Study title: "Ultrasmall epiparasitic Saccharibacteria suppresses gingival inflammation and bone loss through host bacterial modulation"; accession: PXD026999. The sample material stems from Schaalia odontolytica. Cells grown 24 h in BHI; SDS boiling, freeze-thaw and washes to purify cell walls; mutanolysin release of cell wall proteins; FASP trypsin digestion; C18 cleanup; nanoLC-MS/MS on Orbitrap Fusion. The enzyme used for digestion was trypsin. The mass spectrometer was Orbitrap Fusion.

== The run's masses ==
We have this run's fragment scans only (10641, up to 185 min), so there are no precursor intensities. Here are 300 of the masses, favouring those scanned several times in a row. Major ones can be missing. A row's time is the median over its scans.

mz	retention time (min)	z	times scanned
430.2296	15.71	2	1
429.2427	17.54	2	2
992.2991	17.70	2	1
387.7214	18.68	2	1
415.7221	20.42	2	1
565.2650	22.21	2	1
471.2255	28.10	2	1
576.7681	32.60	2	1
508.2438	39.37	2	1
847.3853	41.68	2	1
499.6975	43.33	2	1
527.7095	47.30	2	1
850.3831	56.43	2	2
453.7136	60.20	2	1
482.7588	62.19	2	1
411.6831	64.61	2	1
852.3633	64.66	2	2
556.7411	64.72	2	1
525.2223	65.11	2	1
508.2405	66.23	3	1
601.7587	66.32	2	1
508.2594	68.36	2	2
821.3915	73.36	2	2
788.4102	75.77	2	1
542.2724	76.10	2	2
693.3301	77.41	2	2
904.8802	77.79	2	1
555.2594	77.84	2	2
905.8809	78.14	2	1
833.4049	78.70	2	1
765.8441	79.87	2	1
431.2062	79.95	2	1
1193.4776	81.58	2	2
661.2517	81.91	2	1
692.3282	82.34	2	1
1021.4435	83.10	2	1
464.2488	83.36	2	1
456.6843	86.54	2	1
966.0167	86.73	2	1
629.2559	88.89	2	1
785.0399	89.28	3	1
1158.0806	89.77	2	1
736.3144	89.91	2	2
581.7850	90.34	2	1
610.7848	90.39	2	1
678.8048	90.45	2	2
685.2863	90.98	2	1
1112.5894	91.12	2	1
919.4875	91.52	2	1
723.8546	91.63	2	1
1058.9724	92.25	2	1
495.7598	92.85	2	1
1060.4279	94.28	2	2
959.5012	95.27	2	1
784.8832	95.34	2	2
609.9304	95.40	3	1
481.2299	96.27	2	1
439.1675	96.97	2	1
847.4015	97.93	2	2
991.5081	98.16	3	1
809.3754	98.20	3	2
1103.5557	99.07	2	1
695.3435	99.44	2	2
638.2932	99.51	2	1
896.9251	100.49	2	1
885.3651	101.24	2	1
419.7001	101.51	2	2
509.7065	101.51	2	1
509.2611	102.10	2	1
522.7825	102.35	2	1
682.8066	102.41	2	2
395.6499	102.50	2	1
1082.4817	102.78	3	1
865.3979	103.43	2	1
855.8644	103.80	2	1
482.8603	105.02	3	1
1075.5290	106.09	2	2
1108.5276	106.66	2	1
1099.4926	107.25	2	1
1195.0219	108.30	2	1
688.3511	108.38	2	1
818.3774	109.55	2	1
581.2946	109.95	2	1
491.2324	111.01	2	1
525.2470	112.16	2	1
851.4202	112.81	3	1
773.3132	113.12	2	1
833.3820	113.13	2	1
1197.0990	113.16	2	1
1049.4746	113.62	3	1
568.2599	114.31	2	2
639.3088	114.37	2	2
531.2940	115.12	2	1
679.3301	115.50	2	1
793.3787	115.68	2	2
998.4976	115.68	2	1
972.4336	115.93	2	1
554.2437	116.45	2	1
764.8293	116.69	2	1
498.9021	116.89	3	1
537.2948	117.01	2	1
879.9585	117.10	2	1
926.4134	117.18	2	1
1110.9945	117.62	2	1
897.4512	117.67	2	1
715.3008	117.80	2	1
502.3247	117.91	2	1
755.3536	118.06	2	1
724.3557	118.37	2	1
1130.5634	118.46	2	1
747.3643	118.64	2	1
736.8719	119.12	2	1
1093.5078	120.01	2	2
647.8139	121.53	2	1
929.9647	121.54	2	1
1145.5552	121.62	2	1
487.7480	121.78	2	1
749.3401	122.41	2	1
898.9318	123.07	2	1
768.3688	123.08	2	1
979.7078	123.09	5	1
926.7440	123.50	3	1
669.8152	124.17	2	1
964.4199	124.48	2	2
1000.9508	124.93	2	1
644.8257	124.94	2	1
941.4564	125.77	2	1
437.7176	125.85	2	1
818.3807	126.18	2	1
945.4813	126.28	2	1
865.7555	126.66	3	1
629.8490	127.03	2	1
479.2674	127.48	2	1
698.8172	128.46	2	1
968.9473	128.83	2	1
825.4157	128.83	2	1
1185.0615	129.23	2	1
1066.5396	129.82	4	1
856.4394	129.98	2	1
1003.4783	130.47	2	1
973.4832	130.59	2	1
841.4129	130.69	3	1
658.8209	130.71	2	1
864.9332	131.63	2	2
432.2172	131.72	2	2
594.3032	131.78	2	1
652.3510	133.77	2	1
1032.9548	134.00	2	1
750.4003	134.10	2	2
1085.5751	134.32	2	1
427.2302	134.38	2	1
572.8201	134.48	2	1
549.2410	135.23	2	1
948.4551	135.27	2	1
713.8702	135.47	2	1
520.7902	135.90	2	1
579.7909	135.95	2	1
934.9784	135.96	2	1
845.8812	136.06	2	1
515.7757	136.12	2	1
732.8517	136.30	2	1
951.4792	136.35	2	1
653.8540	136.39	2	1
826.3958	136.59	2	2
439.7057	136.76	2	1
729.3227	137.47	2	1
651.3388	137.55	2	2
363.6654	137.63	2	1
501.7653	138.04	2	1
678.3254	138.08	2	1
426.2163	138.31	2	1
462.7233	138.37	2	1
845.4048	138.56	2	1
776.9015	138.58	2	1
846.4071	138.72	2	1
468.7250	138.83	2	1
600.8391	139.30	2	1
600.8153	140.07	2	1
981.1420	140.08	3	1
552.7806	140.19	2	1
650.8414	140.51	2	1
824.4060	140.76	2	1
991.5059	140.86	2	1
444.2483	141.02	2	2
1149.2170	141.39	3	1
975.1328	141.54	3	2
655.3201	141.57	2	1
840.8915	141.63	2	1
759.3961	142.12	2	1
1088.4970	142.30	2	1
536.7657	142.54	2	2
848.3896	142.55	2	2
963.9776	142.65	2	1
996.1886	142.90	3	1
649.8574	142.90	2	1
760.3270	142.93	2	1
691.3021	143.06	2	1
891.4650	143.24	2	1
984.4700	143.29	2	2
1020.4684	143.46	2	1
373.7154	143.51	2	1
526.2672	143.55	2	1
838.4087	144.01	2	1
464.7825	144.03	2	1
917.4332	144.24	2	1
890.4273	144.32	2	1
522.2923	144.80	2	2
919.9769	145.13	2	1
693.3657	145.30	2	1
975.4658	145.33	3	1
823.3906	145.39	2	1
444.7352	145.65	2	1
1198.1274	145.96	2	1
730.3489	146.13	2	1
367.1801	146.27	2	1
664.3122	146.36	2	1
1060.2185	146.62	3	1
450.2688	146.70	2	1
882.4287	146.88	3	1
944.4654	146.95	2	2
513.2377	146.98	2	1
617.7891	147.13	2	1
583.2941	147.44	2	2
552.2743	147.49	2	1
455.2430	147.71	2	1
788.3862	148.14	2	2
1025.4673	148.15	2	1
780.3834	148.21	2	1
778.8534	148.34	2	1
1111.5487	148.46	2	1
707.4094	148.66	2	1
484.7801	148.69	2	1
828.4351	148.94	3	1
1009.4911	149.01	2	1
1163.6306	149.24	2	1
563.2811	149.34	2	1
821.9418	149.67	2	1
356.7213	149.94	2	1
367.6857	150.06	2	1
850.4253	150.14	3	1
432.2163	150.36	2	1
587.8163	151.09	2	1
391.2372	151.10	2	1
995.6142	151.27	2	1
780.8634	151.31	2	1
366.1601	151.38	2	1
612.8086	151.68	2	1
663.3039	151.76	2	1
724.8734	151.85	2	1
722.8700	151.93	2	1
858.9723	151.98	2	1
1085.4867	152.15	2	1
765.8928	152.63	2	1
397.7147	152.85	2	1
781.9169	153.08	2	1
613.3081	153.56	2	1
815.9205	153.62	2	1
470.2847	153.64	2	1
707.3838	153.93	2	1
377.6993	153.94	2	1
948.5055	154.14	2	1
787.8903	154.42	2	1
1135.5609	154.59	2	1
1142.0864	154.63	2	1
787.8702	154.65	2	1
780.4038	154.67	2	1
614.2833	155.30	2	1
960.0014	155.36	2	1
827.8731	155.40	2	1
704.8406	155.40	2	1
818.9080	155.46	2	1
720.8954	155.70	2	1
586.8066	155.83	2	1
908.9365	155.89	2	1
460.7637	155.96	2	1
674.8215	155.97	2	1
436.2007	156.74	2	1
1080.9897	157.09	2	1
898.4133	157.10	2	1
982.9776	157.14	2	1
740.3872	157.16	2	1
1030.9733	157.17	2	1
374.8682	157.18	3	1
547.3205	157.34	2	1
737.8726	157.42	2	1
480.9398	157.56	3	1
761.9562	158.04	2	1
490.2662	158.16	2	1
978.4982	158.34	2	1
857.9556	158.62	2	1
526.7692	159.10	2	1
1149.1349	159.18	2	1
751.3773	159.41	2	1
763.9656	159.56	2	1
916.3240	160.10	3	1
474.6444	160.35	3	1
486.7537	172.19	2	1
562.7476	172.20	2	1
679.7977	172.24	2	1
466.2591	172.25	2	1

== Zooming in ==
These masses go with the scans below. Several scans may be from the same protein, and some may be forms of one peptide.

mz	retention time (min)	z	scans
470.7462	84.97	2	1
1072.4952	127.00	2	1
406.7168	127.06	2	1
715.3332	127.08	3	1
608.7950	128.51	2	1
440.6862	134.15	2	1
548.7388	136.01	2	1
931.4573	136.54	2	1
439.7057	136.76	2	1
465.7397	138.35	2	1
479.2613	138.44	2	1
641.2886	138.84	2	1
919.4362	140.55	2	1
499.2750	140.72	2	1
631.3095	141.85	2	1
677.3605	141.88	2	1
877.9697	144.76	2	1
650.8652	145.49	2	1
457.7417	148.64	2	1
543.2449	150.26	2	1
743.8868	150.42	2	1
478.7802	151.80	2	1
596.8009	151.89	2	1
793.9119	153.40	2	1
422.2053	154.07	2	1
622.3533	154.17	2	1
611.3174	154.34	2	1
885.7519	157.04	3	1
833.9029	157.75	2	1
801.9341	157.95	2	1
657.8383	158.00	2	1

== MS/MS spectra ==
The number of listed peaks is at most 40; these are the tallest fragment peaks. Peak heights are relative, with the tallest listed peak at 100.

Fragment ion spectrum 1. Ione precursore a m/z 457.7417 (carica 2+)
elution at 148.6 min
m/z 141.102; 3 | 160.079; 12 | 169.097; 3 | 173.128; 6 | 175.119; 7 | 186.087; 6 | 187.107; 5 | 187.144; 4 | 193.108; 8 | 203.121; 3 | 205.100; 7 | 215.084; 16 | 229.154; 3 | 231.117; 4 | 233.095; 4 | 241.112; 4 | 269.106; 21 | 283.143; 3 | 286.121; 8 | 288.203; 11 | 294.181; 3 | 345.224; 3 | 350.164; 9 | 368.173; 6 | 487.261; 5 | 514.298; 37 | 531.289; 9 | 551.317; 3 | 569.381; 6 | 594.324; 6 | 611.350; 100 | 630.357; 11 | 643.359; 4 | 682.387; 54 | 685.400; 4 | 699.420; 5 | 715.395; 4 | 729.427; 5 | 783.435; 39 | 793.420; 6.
ID: MTAPPELR
Probability correct: 99%
Fragment matches: {"y5": 611.350, "y6": 682.387, "y7": 783.435, "y4": 514.298, "b2-H2O": 215.084, "y2": 288.203, "b3-H2O": 286.121, "a2": 205.100, "y1": 175.119, "y5-NH3": 594.324, "b2": 233.095, "AP internal": 169.097, "AP-CO internal": 141.102}

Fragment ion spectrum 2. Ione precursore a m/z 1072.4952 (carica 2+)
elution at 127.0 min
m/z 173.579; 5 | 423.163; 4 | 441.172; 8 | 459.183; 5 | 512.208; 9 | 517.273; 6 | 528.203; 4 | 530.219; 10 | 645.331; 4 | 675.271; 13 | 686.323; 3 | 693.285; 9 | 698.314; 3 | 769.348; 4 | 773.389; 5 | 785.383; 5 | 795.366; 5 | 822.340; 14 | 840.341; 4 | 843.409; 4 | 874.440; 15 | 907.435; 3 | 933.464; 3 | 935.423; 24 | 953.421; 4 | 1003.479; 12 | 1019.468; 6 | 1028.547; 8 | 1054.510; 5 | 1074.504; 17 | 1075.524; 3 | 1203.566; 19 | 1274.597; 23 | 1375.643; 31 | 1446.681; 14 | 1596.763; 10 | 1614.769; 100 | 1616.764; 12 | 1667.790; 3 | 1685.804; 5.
ID: GGSAADAPAATAEAETQQAEAAR
Probability correct: 99%
Fragment matches: {"y16": 1614.769, "y13": 1375.643, "y12": 1274.597, "y11": 1203.566, "y8": 874.440, "y14": 1446.681, "y9": 1003.479, "b7": 530.219, "y16-H2O": 1596.763, "b7-H2O": 512.208, "b6-H2O": 441.172, "y5": 517.273, "y7": 773.389, "b6": 459.183, "y17": 1685.804, "y17^2+": 843.409, "b10": 769.348, "y6": 645.331, "y17-H2O": 1667.790, "b9": 698.314}

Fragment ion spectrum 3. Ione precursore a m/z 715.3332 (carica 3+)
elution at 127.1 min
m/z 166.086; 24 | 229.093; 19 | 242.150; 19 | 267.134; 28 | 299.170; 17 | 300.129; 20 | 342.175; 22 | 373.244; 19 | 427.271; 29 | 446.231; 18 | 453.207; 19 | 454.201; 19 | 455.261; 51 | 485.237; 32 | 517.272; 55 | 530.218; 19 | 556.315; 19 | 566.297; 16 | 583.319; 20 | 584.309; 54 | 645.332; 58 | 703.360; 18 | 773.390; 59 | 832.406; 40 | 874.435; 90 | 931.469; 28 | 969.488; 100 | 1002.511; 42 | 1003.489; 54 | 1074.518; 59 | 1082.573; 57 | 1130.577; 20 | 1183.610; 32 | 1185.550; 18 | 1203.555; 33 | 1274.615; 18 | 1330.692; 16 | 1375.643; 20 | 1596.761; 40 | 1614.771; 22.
The same neutral mass as scan 2, at another charge and at about the same time. Recurring here: that scan's y5, y6, y7, y8, y9, y11, y13 and y16.
ID: GGSAADAPAATAEAETQQAEAAR
Probability correct: 99%
Fragment matches: {"y8": 874.435, "y7": 773.390, "y10": 1074.518, "y6": 645.332, "y5": 517.272, "y9": 1003.489, "y16-H2O": 1596.761, "y11": 1203.555, "y16": 1614.771, "y13": 1375.643, "b7": 530.218, "y4": 446.231, "y11-H2O": 1185.550}

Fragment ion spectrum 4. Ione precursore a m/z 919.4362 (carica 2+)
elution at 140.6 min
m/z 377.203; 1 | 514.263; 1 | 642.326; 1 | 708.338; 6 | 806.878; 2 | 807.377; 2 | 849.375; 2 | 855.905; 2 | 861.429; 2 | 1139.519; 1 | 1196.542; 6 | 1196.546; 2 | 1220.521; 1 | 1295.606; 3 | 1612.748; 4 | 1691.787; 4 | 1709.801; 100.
ID: GAPPGYVGYDEGGQLTEK
Probability correct: 99%
Fragment matches: {"y16": 1709.801, "y11": 1196.542, "y15": 1612.748, "y12": 1295.606, "y15^2+ isotope": 807.377, "y15^2+": 806.878, "y8": 861.429, "PPGYV internal": 514.263, "b13": 1220.521, "y3": 377.203, "b7": 642.326, "y10": 1139.519}

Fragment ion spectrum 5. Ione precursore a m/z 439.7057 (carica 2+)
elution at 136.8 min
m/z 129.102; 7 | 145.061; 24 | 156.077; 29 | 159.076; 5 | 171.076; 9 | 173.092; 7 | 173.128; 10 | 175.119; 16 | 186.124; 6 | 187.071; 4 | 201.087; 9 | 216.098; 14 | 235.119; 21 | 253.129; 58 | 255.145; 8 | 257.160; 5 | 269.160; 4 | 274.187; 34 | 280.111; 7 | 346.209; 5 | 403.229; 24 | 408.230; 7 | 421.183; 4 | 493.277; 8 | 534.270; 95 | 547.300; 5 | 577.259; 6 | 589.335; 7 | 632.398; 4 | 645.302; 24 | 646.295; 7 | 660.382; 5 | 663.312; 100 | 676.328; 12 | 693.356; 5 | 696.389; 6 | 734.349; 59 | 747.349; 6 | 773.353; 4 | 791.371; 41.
ID: SGAEMEVR
Probability correct: 99%
Fragment matches: {"y5": 663.312, "y4": 534.270, "y6": 734.349, "y7": 791.371, "y2": 274.187, "y5-H2O": 645.302, "b2": 145.061, "y3": 403.229, "y1": 175.119, "b3": 216.098, "AE internal": 201.087, "AE-CO internal": 173.092, "y2-NH3": 257.160, "y7-H2O": 773.353}

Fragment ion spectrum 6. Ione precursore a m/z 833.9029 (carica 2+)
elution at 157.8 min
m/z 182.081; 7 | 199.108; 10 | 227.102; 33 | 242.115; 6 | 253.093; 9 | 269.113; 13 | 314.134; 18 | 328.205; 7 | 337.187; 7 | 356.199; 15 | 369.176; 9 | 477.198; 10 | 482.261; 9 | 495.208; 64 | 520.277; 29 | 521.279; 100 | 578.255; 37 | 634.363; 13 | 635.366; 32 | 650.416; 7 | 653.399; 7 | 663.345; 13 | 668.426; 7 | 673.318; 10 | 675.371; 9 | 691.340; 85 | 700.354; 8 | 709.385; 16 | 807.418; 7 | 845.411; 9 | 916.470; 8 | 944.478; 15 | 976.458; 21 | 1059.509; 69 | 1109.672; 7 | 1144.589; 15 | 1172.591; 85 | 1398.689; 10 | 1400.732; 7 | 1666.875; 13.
ID: DHPLDIPGVDLPESY
Probability correct: 99%
Fragment matches: {"b6": 691.340, "b11": 1172.591, "b10": 1059.509, "y4": 495.208, "b5": 578.255, "PE internal": 227.102, "y9": 976.458, "PES internal": 314.134, "b9": 944.478, "a6": 663.345, "y2": 269.113, "y4-H2O": 477.198, "PE-CO internal": 199.108, "b13": 1398.689, "b2": 253.093, "PGVDL internal": 482.261, "PGVD internal": 369.176, "b8": 845.411, "y1": 182.081}

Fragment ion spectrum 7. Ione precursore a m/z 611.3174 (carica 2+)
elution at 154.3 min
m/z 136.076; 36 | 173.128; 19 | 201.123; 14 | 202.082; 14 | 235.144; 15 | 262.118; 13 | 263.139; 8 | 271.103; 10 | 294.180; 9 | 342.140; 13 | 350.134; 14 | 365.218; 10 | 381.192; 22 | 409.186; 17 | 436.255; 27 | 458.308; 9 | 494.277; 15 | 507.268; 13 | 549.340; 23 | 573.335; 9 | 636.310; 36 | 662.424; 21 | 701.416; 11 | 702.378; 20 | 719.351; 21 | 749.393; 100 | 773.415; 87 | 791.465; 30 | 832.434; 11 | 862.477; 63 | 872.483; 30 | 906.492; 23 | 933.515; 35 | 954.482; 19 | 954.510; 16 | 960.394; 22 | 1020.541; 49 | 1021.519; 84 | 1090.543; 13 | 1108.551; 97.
ID: SNSAILEQFGR
Probability correct: 99%
Fragment matches: {"y6": 749.393, "y7": 862.477, "y9": 1020.541, "y5": 636.310, "y8": 933.515, "b2": 202.082, "b4-H2O": 342.140, "y4": 507.268, "b3-H2O": 271.103}

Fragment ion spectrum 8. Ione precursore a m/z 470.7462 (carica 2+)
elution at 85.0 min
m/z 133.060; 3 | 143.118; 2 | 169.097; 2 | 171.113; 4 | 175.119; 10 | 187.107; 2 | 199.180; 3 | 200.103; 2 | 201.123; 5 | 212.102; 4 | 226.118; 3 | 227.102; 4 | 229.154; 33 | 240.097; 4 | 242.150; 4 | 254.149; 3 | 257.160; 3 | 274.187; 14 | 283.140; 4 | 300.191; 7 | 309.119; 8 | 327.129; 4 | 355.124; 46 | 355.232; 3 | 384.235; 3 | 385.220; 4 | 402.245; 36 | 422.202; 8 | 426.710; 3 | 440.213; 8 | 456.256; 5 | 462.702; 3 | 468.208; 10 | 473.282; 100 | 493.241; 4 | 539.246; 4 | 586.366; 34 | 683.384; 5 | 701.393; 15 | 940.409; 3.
ID: (pyro)-QGADLAQVR
Probability correct: 99%
Fragment matches: {"y4": 473.282, "b4": 355.124, "y3": 402.245, "y5": 586.366, "y6": 701.393, "y2": 274.187, "y1": 175.119, "b5": 468.208, "a5": 440.213, "y4-NH3": 456.256, "y6-H2O": 683.384, "b3": 240.097, "y3-NH3": 385.220, "b6": 539.246, "a4": 327.129, "a3": 212.102, "y2-NH3": 257.160, "y3-H2O": 384.235, "AQ internal": 200.103}

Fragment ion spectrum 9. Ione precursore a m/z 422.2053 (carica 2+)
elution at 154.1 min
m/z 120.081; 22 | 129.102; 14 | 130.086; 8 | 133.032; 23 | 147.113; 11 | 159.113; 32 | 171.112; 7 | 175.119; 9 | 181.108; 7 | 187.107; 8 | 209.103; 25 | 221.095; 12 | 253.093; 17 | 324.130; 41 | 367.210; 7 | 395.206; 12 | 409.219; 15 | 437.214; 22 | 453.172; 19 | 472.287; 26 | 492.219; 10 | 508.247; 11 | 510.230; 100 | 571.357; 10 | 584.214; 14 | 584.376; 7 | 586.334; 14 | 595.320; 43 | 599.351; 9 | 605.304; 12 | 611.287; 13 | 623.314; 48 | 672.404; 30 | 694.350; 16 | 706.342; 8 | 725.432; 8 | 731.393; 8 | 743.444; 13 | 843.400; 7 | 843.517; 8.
ID: HAEDMLK
Probability correct: 90%
Fragment matches: {"b2": 209.103, "b4": 453.172, "b5": 584.214, "y1-H2O": 129.102, "y1": 147.113, "y6": 706.342, "y1-NH3": 130.086, "a2": 181.108, "prec": 843.400}

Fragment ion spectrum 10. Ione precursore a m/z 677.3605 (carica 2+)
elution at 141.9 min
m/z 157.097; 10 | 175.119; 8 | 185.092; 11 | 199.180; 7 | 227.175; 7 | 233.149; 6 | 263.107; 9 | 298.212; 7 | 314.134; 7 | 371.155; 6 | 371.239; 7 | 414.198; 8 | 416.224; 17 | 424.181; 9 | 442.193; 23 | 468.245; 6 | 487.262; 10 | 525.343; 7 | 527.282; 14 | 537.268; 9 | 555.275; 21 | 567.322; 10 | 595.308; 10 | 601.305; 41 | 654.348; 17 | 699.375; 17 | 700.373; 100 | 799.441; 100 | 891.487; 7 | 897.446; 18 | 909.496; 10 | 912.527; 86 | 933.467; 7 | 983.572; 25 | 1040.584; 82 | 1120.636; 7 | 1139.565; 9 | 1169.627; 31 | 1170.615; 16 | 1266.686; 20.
ID: SPEGALVVNAPGSR
Probability correct: 99%
Fragment matches: {"y8": 799.441, "y7": 700.373, "y9": 912.527, "y11": 1040.584, "y6": 601.305, "y12": 1169.627, "y10": 983.572, "b5": 442.193, "b6": 555.275, "y13": 1266.686, "y4": 416.224, "b7": 654.348, "a6": 527.282, "b2": 185.092, "a2": 157.097, "y5": 487.262, "b6-H2O": 537.268, "b5-H2O": 424.181, "a5": 414.198, "y1": 175.119, "b3": 314.134, "PEGAL internal": 468.245, "b4": 371.155}

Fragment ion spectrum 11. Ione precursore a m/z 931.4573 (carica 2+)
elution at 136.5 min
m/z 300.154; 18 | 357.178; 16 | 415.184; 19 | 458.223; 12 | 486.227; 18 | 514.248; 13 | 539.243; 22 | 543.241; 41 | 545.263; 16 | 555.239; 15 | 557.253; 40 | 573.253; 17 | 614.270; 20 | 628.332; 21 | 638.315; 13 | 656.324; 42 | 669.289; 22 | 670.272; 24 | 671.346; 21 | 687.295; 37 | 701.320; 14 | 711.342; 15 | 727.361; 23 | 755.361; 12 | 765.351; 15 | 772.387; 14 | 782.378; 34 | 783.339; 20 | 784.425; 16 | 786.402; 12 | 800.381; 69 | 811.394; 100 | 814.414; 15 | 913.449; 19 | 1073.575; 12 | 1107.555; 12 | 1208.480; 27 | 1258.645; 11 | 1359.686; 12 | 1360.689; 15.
ID: no peptide assigned

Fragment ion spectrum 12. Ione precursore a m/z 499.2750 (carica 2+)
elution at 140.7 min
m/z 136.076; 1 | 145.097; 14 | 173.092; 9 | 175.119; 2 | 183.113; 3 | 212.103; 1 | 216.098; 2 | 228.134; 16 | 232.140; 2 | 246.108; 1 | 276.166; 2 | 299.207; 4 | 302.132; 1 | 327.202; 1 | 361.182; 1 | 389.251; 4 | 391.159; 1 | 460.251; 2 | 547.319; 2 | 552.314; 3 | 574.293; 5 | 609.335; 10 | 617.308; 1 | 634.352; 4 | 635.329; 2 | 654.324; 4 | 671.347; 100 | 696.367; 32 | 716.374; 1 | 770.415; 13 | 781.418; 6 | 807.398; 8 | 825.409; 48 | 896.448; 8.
ID: AGVVPNVEGR
Probability correct: 99%
Fragment matches: {"y6": 671.347, "b3": 228.134, "y7": 770.415, "y5": 574.293, "y6-NH3": 654.324, "a4": 299.207, "y1": 175.119, "y2": 232.140, "y4": 460.251, "PN internal": 212.103, "b4": 327.202, "y3": 361.182}

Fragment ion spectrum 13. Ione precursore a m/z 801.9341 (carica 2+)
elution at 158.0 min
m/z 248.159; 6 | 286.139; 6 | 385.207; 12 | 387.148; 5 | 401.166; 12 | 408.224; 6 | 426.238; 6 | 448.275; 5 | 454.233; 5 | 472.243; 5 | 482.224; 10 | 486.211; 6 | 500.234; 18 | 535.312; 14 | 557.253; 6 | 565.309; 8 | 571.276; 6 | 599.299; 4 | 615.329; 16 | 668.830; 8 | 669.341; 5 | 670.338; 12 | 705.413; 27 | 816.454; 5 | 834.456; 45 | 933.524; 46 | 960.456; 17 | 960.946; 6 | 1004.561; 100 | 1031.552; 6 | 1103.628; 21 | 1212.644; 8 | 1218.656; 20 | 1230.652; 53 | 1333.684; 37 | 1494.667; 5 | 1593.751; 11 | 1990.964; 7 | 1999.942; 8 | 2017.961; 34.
ID: VGIDDVAVEGISSITK
Probability correct: 99%
Fragment matches: {"y10": 1004.561, "y9": 933.524, "y8": 834.456, "y13": 1333.684, "y7": 705.413, "y11": 1103.628, "y12": 1218.656, "b5": 500.234, "y5": 535.312, "GIDD internal": 401.166, "b7": 670.338, "b4": 385.207, "b5-H2O": 482.224, "GID internal": 286.139, "y2": 248.159, "a5": 472.243, "y4": 448.275, "b6": 599.299}

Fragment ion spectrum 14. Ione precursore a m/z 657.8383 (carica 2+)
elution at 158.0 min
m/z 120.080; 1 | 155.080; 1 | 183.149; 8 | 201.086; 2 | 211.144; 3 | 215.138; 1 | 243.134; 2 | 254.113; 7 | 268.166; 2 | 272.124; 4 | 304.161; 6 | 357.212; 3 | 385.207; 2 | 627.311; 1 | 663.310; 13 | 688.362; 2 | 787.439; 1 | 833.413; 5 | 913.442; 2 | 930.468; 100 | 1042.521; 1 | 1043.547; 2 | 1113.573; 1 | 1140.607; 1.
ID: SSPIPGLPFDER
Probability correct: 99%
Fragment matches: {"y8": 930.468, "y5": 663.310, "PI-CO internal": 183.149, "b3-H2O": 254.113, "y2": 304.161, "y7": 833.413, "b3": 272.124, "a4": 357.212, "PI internal": 211.144, "y9": 1043.547, "b4": 385.207, "IPG internal": 268.166, "y8-NH3": 913.442, "y10": 1140.607, "PG internal": 155.080, "PGLPFD internal": 627.311, "Imm-F": 120.080}

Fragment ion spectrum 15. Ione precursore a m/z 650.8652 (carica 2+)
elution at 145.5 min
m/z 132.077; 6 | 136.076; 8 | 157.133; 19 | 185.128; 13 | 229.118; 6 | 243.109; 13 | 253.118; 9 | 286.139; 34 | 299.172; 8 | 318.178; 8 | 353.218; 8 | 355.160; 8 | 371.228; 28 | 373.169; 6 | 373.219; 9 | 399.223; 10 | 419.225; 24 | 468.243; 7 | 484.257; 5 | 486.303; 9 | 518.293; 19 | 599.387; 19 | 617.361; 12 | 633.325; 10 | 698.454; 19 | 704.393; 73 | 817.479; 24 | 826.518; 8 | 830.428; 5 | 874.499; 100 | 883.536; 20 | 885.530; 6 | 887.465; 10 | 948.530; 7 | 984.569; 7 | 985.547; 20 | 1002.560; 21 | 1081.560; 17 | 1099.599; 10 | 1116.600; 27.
ID: ALNQGISVVTGNK
Probability correct: 99%
Fragment matches: {"y9": 874.499, "y7": 704.393, "y11": 1116.600, "y4": 419.225, "y8": 817.479, "y10": 1002.560, "a2": 157.133, "y5": 518.293, "NQ internal": 243.109, "b2": 185.128, "y6": 617.361, "y3": 318.178, "b3": 299.172}

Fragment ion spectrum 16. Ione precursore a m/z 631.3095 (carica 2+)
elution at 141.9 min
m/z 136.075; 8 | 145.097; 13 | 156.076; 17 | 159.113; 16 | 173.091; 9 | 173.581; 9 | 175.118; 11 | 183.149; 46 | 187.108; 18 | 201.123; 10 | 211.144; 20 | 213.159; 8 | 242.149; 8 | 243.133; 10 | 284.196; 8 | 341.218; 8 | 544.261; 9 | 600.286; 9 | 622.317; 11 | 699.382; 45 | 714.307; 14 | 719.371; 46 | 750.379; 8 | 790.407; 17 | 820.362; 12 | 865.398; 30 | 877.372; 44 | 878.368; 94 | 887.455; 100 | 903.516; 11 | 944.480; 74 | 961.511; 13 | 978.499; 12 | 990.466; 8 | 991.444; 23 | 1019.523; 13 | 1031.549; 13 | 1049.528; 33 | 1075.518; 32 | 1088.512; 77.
ID: SVMGPASADTVAR
Probability correct: 90%
Fragment matches: {"y9": 887.455, "y10": 944.480, "y7": 719.371, "y11": 1075.518, "b2": 187.108, "y8": 790.407, "a2": 159.113, "prec-H2O^2+": 622.317, "y1": 175.118}

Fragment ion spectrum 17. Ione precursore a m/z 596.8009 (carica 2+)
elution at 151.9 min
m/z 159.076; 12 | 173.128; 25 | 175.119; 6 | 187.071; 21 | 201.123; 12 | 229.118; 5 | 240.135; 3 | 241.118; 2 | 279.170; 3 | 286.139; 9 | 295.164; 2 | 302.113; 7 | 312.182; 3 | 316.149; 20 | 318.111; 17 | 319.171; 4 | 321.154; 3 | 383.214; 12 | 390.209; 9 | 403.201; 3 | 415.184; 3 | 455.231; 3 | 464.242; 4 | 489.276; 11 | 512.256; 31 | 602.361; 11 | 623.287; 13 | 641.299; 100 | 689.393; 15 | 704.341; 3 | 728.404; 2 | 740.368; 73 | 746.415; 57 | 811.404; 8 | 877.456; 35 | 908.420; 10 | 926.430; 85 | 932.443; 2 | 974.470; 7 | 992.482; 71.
ID: SLDMGSLVAGSR
Probability correct: 99%
Fragment matches: {"y10": 992.482, "y8": 746.415, "y9": 877.456, "a2": 173.128, "b3": 316.149, "y7": 689.393, "b2": 201.123, "y5": 489.276, "y6": 602.361, "y4": 390.209, "y10-H2O": 974.470, "y1": 175.119, "y3": 319.171, "y8-H2O": 728.404}

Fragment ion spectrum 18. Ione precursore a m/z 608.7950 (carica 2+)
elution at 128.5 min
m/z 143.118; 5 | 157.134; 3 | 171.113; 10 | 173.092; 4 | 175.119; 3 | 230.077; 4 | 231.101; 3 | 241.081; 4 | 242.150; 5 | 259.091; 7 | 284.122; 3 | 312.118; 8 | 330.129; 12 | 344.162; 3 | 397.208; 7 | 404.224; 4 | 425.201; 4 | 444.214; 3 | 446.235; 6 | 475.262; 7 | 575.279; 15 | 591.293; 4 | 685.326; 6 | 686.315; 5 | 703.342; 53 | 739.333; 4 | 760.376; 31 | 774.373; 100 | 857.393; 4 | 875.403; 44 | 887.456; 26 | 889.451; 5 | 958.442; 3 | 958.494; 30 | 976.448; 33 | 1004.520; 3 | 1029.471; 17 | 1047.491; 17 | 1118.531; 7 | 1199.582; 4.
ID: EEAIAQEEAAR
Probability correct: 85%
Alternatives: EEALAQEEAAR, probability 10%
Fragment matches for the leading candidate: {"y7": 774.373, "y6": 703.342, "y9": 958.494, "y8": 887.456, "y5": 575.279, "b3": 330.129, "b3-H2O": 312.118, "b2": 259.091, "y6-H2O": 685.326, "y4": 446.235, "y6-NH3": 686.315, "b2-H2O": 241.081, "b4-H2O": 425.201, "y1": 175.119}

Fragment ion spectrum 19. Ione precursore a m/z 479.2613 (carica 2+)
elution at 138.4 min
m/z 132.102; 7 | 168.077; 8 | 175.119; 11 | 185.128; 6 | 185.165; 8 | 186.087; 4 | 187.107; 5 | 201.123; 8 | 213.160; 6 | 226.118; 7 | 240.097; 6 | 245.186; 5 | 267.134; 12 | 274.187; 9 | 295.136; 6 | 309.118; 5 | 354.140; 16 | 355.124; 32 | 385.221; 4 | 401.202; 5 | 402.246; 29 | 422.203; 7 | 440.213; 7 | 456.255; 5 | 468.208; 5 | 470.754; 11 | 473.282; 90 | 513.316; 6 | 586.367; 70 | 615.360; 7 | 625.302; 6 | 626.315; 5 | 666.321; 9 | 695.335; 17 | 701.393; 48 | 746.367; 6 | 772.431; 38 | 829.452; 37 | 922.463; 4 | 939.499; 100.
Compared with scan 8, the neutral mass is about 17.03 Da heavier. Recurring here: scan 8's y1, y2, y3, y4, y5 and y6.
ID: QGADLAQVR
Probability correct: 99%
Fragment matches: {"y4": 473.282, "y5": 586.367, "y6": 701.393, "y7": 772.431, "y8": 829.452, "b4-NH3": 355.124, "y3": 402.246, "b4-H2O": 354.140, "y1": 175.119, "b7-H2O": 666.321, "y2": 274.187, "b2-H2O": 168.077, "LA internal": 185.128, "b3-NH3": 240.097, "b5-NH3": 468.208, "y4-NH3": 456.255, "y3-NH3": 385.221, "b2": 186.087}

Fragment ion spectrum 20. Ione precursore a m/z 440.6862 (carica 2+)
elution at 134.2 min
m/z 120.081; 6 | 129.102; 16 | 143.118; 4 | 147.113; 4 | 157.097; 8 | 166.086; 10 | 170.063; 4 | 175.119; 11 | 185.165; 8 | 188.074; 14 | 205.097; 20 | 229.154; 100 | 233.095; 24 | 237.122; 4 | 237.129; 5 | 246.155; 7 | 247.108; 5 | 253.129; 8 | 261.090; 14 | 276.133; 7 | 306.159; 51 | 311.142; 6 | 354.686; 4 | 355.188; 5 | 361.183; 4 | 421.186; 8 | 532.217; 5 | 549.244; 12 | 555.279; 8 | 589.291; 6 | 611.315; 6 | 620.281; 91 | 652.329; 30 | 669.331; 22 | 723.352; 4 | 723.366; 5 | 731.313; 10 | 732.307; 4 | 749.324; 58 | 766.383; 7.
ID: MEAQDMR
Probability correct: 99%
Fragment matches: {"y5": 620.281, "y6": 749.324, "y2": 306.159, "a2": 233.095, "b2": 261.090, "y4": 549.244, "y1": 175.119, "y6-H2O": 731.313, "y3": 421.186, "y4-NH3": 532.217}

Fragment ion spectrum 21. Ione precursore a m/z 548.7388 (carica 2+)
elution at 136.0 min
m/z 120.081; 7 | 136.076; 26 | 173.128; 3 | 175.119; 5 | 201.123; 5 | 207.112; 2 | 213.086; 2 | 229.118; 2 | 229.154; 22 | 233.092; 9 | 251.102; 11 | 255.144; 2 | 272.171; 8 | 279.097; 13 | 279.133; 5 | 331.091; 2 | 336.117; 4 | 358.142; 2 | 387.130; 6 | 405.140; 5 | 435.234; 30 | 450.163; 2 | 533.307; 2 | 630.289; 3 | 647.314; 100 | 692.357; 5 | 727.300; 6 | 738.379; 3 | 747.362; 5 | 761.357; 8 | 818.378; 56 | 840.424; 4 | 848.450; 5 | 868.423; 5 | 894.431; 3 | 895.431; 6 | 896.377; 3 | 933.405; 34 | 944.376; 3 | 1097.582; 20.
ID: YDGNPDYPR
Probability correct: 99%
Fragment matches: {"y5": 647.314, "y7": 818.378, "y8": 933.405, "y3": 435.234, "Imm-Y": 136.076, "b2": 279.097, "a2": 251.102, "y2": 272.171, "y6": 761.357, "y1": 175.119, "b3": 336.117, "y5-NH3": 630.289, "b4": 450.163, "y2-NH3": 255.144, "PD internal": 213.086}

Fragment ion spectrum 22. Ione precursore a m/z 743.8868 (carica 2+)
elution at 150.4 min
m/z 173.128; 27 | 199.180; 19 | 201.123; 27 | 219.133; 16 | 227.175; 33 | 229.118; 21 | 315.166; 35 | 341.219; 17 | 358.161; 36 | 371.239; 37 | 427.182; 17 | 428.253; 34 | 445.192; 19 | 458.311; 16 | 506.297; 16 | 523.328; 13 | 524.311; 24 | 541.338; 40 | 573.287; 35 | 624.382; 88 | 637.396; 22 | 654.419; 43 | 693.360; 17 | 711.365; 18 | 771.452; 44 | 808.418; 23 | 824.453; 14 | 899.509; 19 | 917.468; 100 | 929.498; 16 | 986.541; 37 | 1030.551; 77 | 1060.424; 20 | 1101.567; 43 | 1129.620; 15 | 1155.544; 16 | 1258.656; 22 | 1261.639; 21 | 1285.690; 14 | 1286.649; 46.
ID: SLGGADSQFPGVPVR
Probability correct: 99%
Fragment matches: {"y6": 624.382, "y13": 1286.649, "y7": 771.452, "y10": 1101.567, "y3": 371.239, "y9": 986.541, "b4": 315.166, "b2": 201.123, "a2": 173.128, "y8": 899.509}

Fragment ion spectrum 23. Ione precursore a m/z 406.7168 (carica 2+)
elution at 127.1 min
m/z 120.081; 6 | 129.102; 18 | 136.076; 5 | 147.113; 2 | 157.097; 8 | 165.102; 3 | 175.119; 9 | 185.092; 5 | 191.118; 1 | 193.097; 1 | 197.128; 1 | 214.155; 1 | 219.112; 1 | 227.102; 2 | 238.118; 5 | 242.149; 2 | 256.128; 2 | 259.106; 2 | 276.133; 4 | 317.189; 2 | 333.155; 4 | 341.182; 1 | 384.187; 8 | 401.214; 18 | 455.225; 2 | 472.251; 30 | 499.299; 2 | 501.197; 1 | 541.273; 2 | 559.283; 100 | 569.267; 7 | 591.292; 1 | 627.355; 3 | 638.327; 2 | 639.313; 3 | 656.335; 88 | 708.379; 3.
ID: GVPSAPER
Probability correct: 99%
Fragment matches: {"y5": 559.283, "y6": 656.335, "y4": 472.251, "a2": 129.102, "y3": 401.214, "y1": 175.119, "y3-NH3": 384.187, "b2": 157.097, "PS internal": 185.092, "PSA-H2O internal": 238.118, "y6-NH3": 639.313, "y5-H2O": 541.273, "PSA internal": 256.128, "y4-NH3": 455.225, "PE internal": 227.102, "VP internal": 197.128, "b4": 341.182}

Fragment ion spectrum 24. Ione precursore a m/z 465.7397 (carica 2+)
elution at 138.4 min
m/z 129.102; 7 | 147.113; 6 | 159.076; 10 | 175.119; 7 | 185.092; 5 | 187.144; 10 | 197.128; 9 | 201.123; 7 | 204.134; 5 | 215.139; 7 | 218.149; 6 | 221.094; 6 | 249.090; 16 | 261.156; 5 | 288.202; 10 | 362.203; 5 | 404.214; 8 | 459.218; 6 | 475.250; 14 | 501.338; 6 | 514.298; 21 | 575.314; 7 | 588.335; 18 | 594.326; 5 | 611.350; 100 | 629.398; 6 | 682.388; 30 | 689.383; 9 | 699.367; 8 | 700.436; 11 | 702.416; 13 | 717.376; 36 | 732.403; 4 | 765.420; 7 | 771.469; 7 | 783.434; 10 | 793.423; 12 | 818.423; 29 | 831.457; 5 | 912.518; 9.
Relative to scan 1, this peptide measures about 16.00 Da heavier. Recurring here: scan 1's y1, y2, y4, y5, y6 and y7. Shifted by that mass: that scan's b2 to 249.090.
ID: M(ox)TAPPELR
Probability correct: 99%
Fragment matches: {"y5": 611.350, "y6": 682.388, "y4": 514.298, "b2": 249.090, "y2": 288.202, "y7": 783.434, "y1": 175.119, "y7-H2O": 765.420, "a2": 221.094, "y5-NH3": 594.326, "b2-CH4SO": 185.092}

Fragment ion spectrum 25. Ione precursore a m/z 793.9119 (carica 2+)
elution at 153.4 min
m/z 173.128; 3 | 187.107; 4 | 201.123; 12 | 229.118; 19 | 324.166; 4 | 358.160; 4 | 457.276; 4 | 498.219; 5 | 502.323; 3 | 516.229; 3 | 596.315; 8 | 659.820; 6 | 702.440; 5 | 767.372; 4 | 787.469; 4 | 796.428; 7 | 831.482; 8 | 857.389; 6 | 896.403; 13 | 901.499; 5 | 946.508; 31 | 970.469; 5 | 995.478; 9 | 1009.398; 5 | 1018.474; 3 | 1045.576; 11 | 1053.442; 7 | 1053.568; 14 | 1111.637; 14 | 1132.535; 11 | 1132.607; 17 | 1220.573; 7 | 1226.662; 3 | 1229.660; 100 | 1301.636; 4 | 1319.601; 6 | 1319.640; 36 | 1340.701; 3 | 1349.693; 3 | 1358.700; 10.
ID: VEEPSVDETVEILK
Probability correct: 99%
Fragment matches: {"y11": 1229.660, "y8": 946.508, "b2": 229.118, "y10": 1132.607, "a2": 201.123, "y9": 1045.576, "y12": 1358.700, "y7": 831.482, "y6": 702.440, "b3": 358.160, "SV internal": 187.107, "y4": 502.323, "y12-H2O": 1340.701}

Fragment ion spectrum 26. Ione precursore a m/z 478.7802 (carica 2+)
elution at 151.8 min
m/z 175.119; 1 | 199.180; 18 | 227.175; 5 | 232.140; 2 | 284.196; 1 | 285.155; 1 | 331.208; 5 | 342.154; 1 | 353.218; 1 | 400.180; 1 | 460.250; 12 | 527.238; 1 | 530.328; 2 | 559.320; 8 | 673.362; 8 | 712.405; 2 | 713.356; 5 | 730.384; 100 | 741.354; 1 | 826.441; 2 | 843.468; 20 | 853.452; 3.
ID: LLGNVEVGR
Probability correct: 99%
Fragment matches: {"y7": 730.384, "y8": 843.468, "a2": 199.180, "y4": 460.250, "y6": 673.362, "y5": 559.320, "y7-NH3": 713.356, "y3": 331.208, "b2": 227.175, "y8-NH3": 826.441, "y2": 232.140, "y1": 175.119, "LGN internal": 285.155, "GNVE internal": 400.180, "b3": 284.196}

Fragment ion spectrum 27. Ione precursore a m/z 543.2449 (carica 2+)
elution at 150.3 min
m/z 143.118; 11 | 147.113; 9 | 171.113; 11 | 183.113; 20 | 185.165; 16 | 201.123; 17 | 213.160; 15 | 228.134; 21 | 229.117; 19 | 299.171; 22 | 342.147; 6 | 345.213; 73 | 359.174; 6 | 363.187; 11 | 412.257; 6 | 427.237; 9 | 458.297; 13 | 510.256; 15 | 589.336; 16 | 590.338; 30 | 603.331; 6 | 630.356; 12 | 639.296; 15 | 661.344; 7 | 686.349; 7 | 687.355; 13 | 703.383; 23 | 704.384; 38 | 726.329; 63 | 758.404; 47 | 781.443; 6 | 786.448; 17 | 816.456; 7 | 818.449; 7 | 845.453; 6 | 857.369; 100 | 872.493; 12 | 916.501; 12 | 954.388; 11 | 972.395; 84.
ID: LDMSEFSEK
Probability correct: 99%
Fragment matches: {"y7": 857.369, "y8": 972.395, "y6": 726.329, "b2": 229.117, "a2": 201.123, "y4": 510.256, "y5": 639.296, "y8-H2O": 954.388, "y3": 363.187, "y1": 147.113, "b3-H2O": 342.147}

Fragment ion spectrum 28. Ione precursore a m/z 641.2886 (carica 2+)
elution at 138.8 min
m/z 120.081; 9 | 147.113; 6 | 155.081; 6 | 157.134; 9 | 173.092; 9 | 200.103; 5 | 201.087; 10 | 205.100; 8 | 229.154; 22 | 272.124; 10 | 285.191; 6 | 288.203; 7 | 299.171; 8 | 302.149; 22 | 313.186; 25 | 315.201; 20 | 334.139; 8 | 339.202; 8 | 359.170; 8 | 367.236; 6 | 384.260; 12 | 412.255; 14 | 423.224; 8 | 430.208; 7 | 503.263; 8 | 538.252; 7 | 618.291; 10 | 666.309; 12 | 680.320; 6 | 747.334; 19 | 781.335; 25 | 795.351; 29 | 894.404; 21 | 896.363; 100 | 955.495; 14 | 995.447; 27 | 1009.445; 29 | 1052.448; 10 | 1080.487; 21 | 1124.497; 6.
ID: EAAIDDQDFEK isolated at M+1
Probability correct: 99%
Fragment matches: {"y7": 896.363, "y8": 1009.445, "y6": 781.335, "y9": 1080.487, "y5": 666.309, "b2": 201.087, "b3": 272.124, "Imm-F": 120.081, "a2": 173.092, "y3": 423.224, "y4": 538.252, "y1": 147.113}

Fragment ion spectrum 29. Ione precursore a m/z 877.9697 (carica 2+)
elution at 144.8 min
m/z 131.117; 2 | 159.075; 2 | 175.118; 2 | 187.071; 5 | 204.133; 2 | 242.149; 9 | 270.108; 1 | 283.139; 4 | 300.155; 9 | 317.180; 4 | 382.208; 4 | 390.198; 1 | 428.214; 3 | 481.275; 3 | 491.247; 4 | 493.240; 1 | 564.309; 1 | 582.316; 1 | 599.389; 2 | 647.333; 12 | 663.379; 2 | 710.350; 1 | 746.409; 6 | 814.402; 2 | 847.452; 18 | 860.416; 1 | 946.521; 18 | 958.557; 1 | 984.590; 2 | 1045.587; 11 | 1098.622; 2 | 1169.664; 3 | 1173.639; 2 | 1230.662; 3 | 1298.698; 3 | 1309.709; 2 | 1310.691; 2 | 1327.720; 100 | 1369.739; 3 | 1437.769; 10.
ID: GELQPGQVVTVGVTGEGK
Probability correct: 99%
Fragment matches: {"y14": 1327.720, "y10": 946.521, "y9": 847.452, "y7": 647.333, "y11": 1045.587, "y15-H2O": 1437.769, "LQ internal": 242.149, "b3": 300.155, "y8": 746.409, "b2": 187.071, "y5": 491.247, "PGQV internal": 382.208, "QPG internal": 283.139, "y13": 1230.662, "PGQVV internal": 481.275, "b4": 428.214, "y14-H2O": 1309.709, "y14-NH3": 1310.691, "y2": 204.133, "y12": 1173.639, "a2": 159.075, "b7": 710.350, "y4": 390.198}

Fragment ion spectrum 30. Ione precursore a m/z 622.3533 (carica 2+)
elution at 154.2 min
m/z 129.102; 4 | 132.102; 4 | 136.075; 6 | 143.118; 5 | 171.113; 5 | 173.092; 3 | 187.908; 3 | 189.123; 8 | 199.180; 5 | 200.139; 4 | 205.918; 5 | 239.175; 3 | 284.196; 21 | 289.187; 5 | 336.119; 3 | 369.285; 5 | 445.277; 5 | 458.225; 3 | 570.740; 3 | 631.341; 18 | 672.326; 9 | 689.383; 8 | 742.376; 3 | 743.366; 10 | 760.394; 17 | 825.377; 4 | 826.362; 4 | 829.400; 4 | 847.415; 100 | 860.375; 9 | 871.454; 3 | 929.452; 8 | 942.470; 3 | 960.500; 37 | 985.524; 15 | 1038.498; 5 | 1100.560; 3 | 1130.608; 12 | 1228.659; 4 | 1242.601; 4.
ID: LGLISEGEGVAAK
Probability correct: 90%
Fragment matches: {"y9": 847.415, "y10": 960.500, "b3": 284.196, "y7": 631.341, "y12": 1130.608, "b2": 171.113, "y5": 445.277, "y3": 289.187, "a2": 143.118, "y1-H2O": 129.102, "y9-H2O": 829.400, "y2-H2O": 200.139, "y8-H2O": 742.376}

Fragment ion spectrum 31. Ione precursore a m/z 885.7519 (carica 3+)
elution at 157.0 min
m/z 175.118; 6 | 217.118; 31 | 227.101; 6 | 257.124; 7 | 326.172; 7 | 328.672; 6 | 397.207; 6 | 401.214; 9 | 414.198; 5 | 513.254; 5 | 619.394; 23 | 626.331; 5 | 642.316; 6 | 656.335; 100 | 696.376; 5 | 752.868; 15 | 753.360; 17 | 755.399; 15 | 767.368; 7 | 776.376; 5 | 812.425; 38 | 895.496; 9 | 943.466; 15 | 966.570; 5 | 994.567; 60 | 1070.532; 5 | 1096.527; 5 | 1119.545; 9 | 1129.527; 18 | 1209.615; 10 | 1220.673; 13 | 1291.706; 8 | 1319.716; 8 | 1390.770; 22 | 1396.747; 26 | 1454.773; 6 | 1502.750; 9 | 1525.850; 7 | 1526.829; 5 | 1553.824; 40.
Against scan 23, the neutral mass is about 1842.81 Da heavier. The peaks in common include scan 23's y1, y3 and y6.
ID: GAQVDPQATDLIGEMGEMGVPSAPER
Probability correct: 90%
Fragment matches: {"y6": 656.335, "y8": 812.425, "y11": 1129.527, "y7": 755.399, "y9": 943.466, "b12": 1209.615, "y3": 401.214, "b3": 257.124, "b8": 767.368, "y6^2+": 328.672, "y1": 175.118, "AQVD internal": 414.198, "b11": 1096.527}

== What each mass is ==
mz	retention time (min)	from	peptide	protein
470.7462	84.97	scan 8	(pyro)-QGADLAQVR	NDP-hexose 4-ketoreductase (A0A2I1I2D4)
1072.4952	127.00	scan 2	GGSAADAPAATAEAETQQAEAAR	ATPase (A0A0V8RSM2)
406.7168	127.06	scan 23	GVPSAPER	ferredoxin--NADP(+) reductase (A0A0V8S000)
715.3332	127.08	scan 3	GGSAADAPAATAEAETQQAEAAR	ATPase (A0A0V8RSM2)
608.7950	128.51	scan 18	EEAIAQEEAAR	ATPase (A0A0V8RSM2)
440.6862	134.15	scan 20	MEAQDMR	NDP-hexose 4-ketoreductase (A0A2I1I2D4)
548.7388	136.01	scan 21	YDGNPDYPR	ferredoxin--NADP(+) reductase (A0A0V8S000)
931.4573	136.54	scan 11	unknown	-
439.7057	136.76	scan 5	SGAEMEVR	Homoserine dehydrogenase (A0A857A7W9)
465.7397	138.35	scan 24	M(ox)TAPPELR	NDP-hexose 4-ketoreductase (A0A2I1I2D4)
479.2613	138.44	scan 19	QGADLAQVR	NDP-hexose 4-ketoreductase (A0A2I1I2D4)
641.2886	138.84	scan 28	EAAIDDQDFEK isolated at M+1	NDP-hexose 4-ketoreductase (A0A2I1I2D4)
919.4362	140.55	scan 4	GAPPGYVGYDEGGQLTEK	NDP-hexose 4-ketoreductase (A0A2I1I2D4)
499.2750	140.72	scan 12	AGVVPNVEGR	ferredoxin--NADP(+) reductase (A0A0V8S000)
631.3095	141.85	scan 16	SVMGPASADTVAR	ATPase (A0A0V8RSM2)
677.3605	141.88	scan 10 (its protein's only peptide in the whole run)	SPEGALVVNAPGSR	MogA/MoaB family molybdenum cofactor biosynthesis protein (A0A857A8Q3) (rests on one peptide)
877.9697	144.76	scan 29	GELQPGQVVTVGVTGEGK	NDP-hexose 4-ketoreductase (A0A2I1I2D4)
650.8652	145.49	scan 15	ALNQGISVVTGNK	Homoserine dehydrogenase (A0A857A7W9)
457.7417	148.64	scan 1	MTAPPELR	NDP-hexose 4-ketoreductase (A0A2I1I2D4)
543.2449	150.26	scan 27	LDMSEFSEK	NDP-hexose 4-ketoreductase (A0A2I1I2D4)
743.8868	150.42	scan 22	SLGGADSQFPGVPVR	ATPase (A0A0V8RSM2)
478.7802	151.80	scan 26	LLGNVEVGR	ferredoxin--NADP(+) reductase (A0A0V8S000)
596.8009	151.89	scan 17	SLDMGSLVAGSR	NDP-hexose 4-ketoreductase (A0A2I1I2D4)
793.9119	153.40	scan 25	VEEPSVDETVEILK	NDP-hexose 4-ketoreductase (A0A2I1I2D4)
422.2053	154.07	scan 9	HAEDMLK	ferredoxin--NADP(+) reductase (A0A0V8S000)
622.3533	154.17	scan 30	LGLISEGEGVAAK	NDP-hexose 4-ketoreductase (A0A2I1I2D4)
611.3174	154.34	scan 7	SNSAILEQFGR	NDP-hexose 4-ketoreductase (A0A2I1I2D4)
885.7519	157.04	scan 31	GAQVDPQATDLIGEMGEMGVPSAPER	ferredoxin--NADP(+) reductase (A0A0V8S000)
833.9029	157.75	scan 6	DHPLDIPGVDLPESY	ferredoxin--NADP(+) reductase (A0A0V8S000)
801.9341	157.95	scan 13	VGIDDVAVEGISSITK	Homoserine dehydrogenase (A0A857A7W9)
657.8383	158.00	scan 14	SSPIPGLPFDER	ferredoxin--NADP(+) reductase (A0A0V8S000)

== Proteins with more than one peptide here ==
- Scans 1, 4, 7, 8, 17, 19, 20, 24, 25, 27, 28, 29 and 30: 11 peptides of NDP-hexose 4-ketoreductase (CYJ22_02020, A0A2I1I2D4). These scans cover residues 39-51, 131-139, 173-183, 256-267, 354-367, 422-429, 443-453, 587-595, 603-620, 750-756 and 800-817 of its 826 residues.
- Scans 2, 3, 16, 18 and 22: 4 peptides of ATPase (APY09_06425, A0A0V8RSM2). These scans cover residues 42-64, 222-236, 512-524 and 560-570 of its 659 residues.
- Scans 5, 13 and 15: 3 peptides of Homoserine dehydrogenase (FOC40_07390, A0A857A7W9). These scans cover residues 37-44, 95-107 and 220-235 of its 435 residues.
- Scans 6, 9, 12, 14, 21, 23, 26 and 31: 8 peptides of ferredoxin--NADP(+) reductase (APY09_04595, A0A0V8S000). These scans cover residues 73-81, 104-118, 127-135, 163-169, 321-342 and 467-492 of its 503 residues.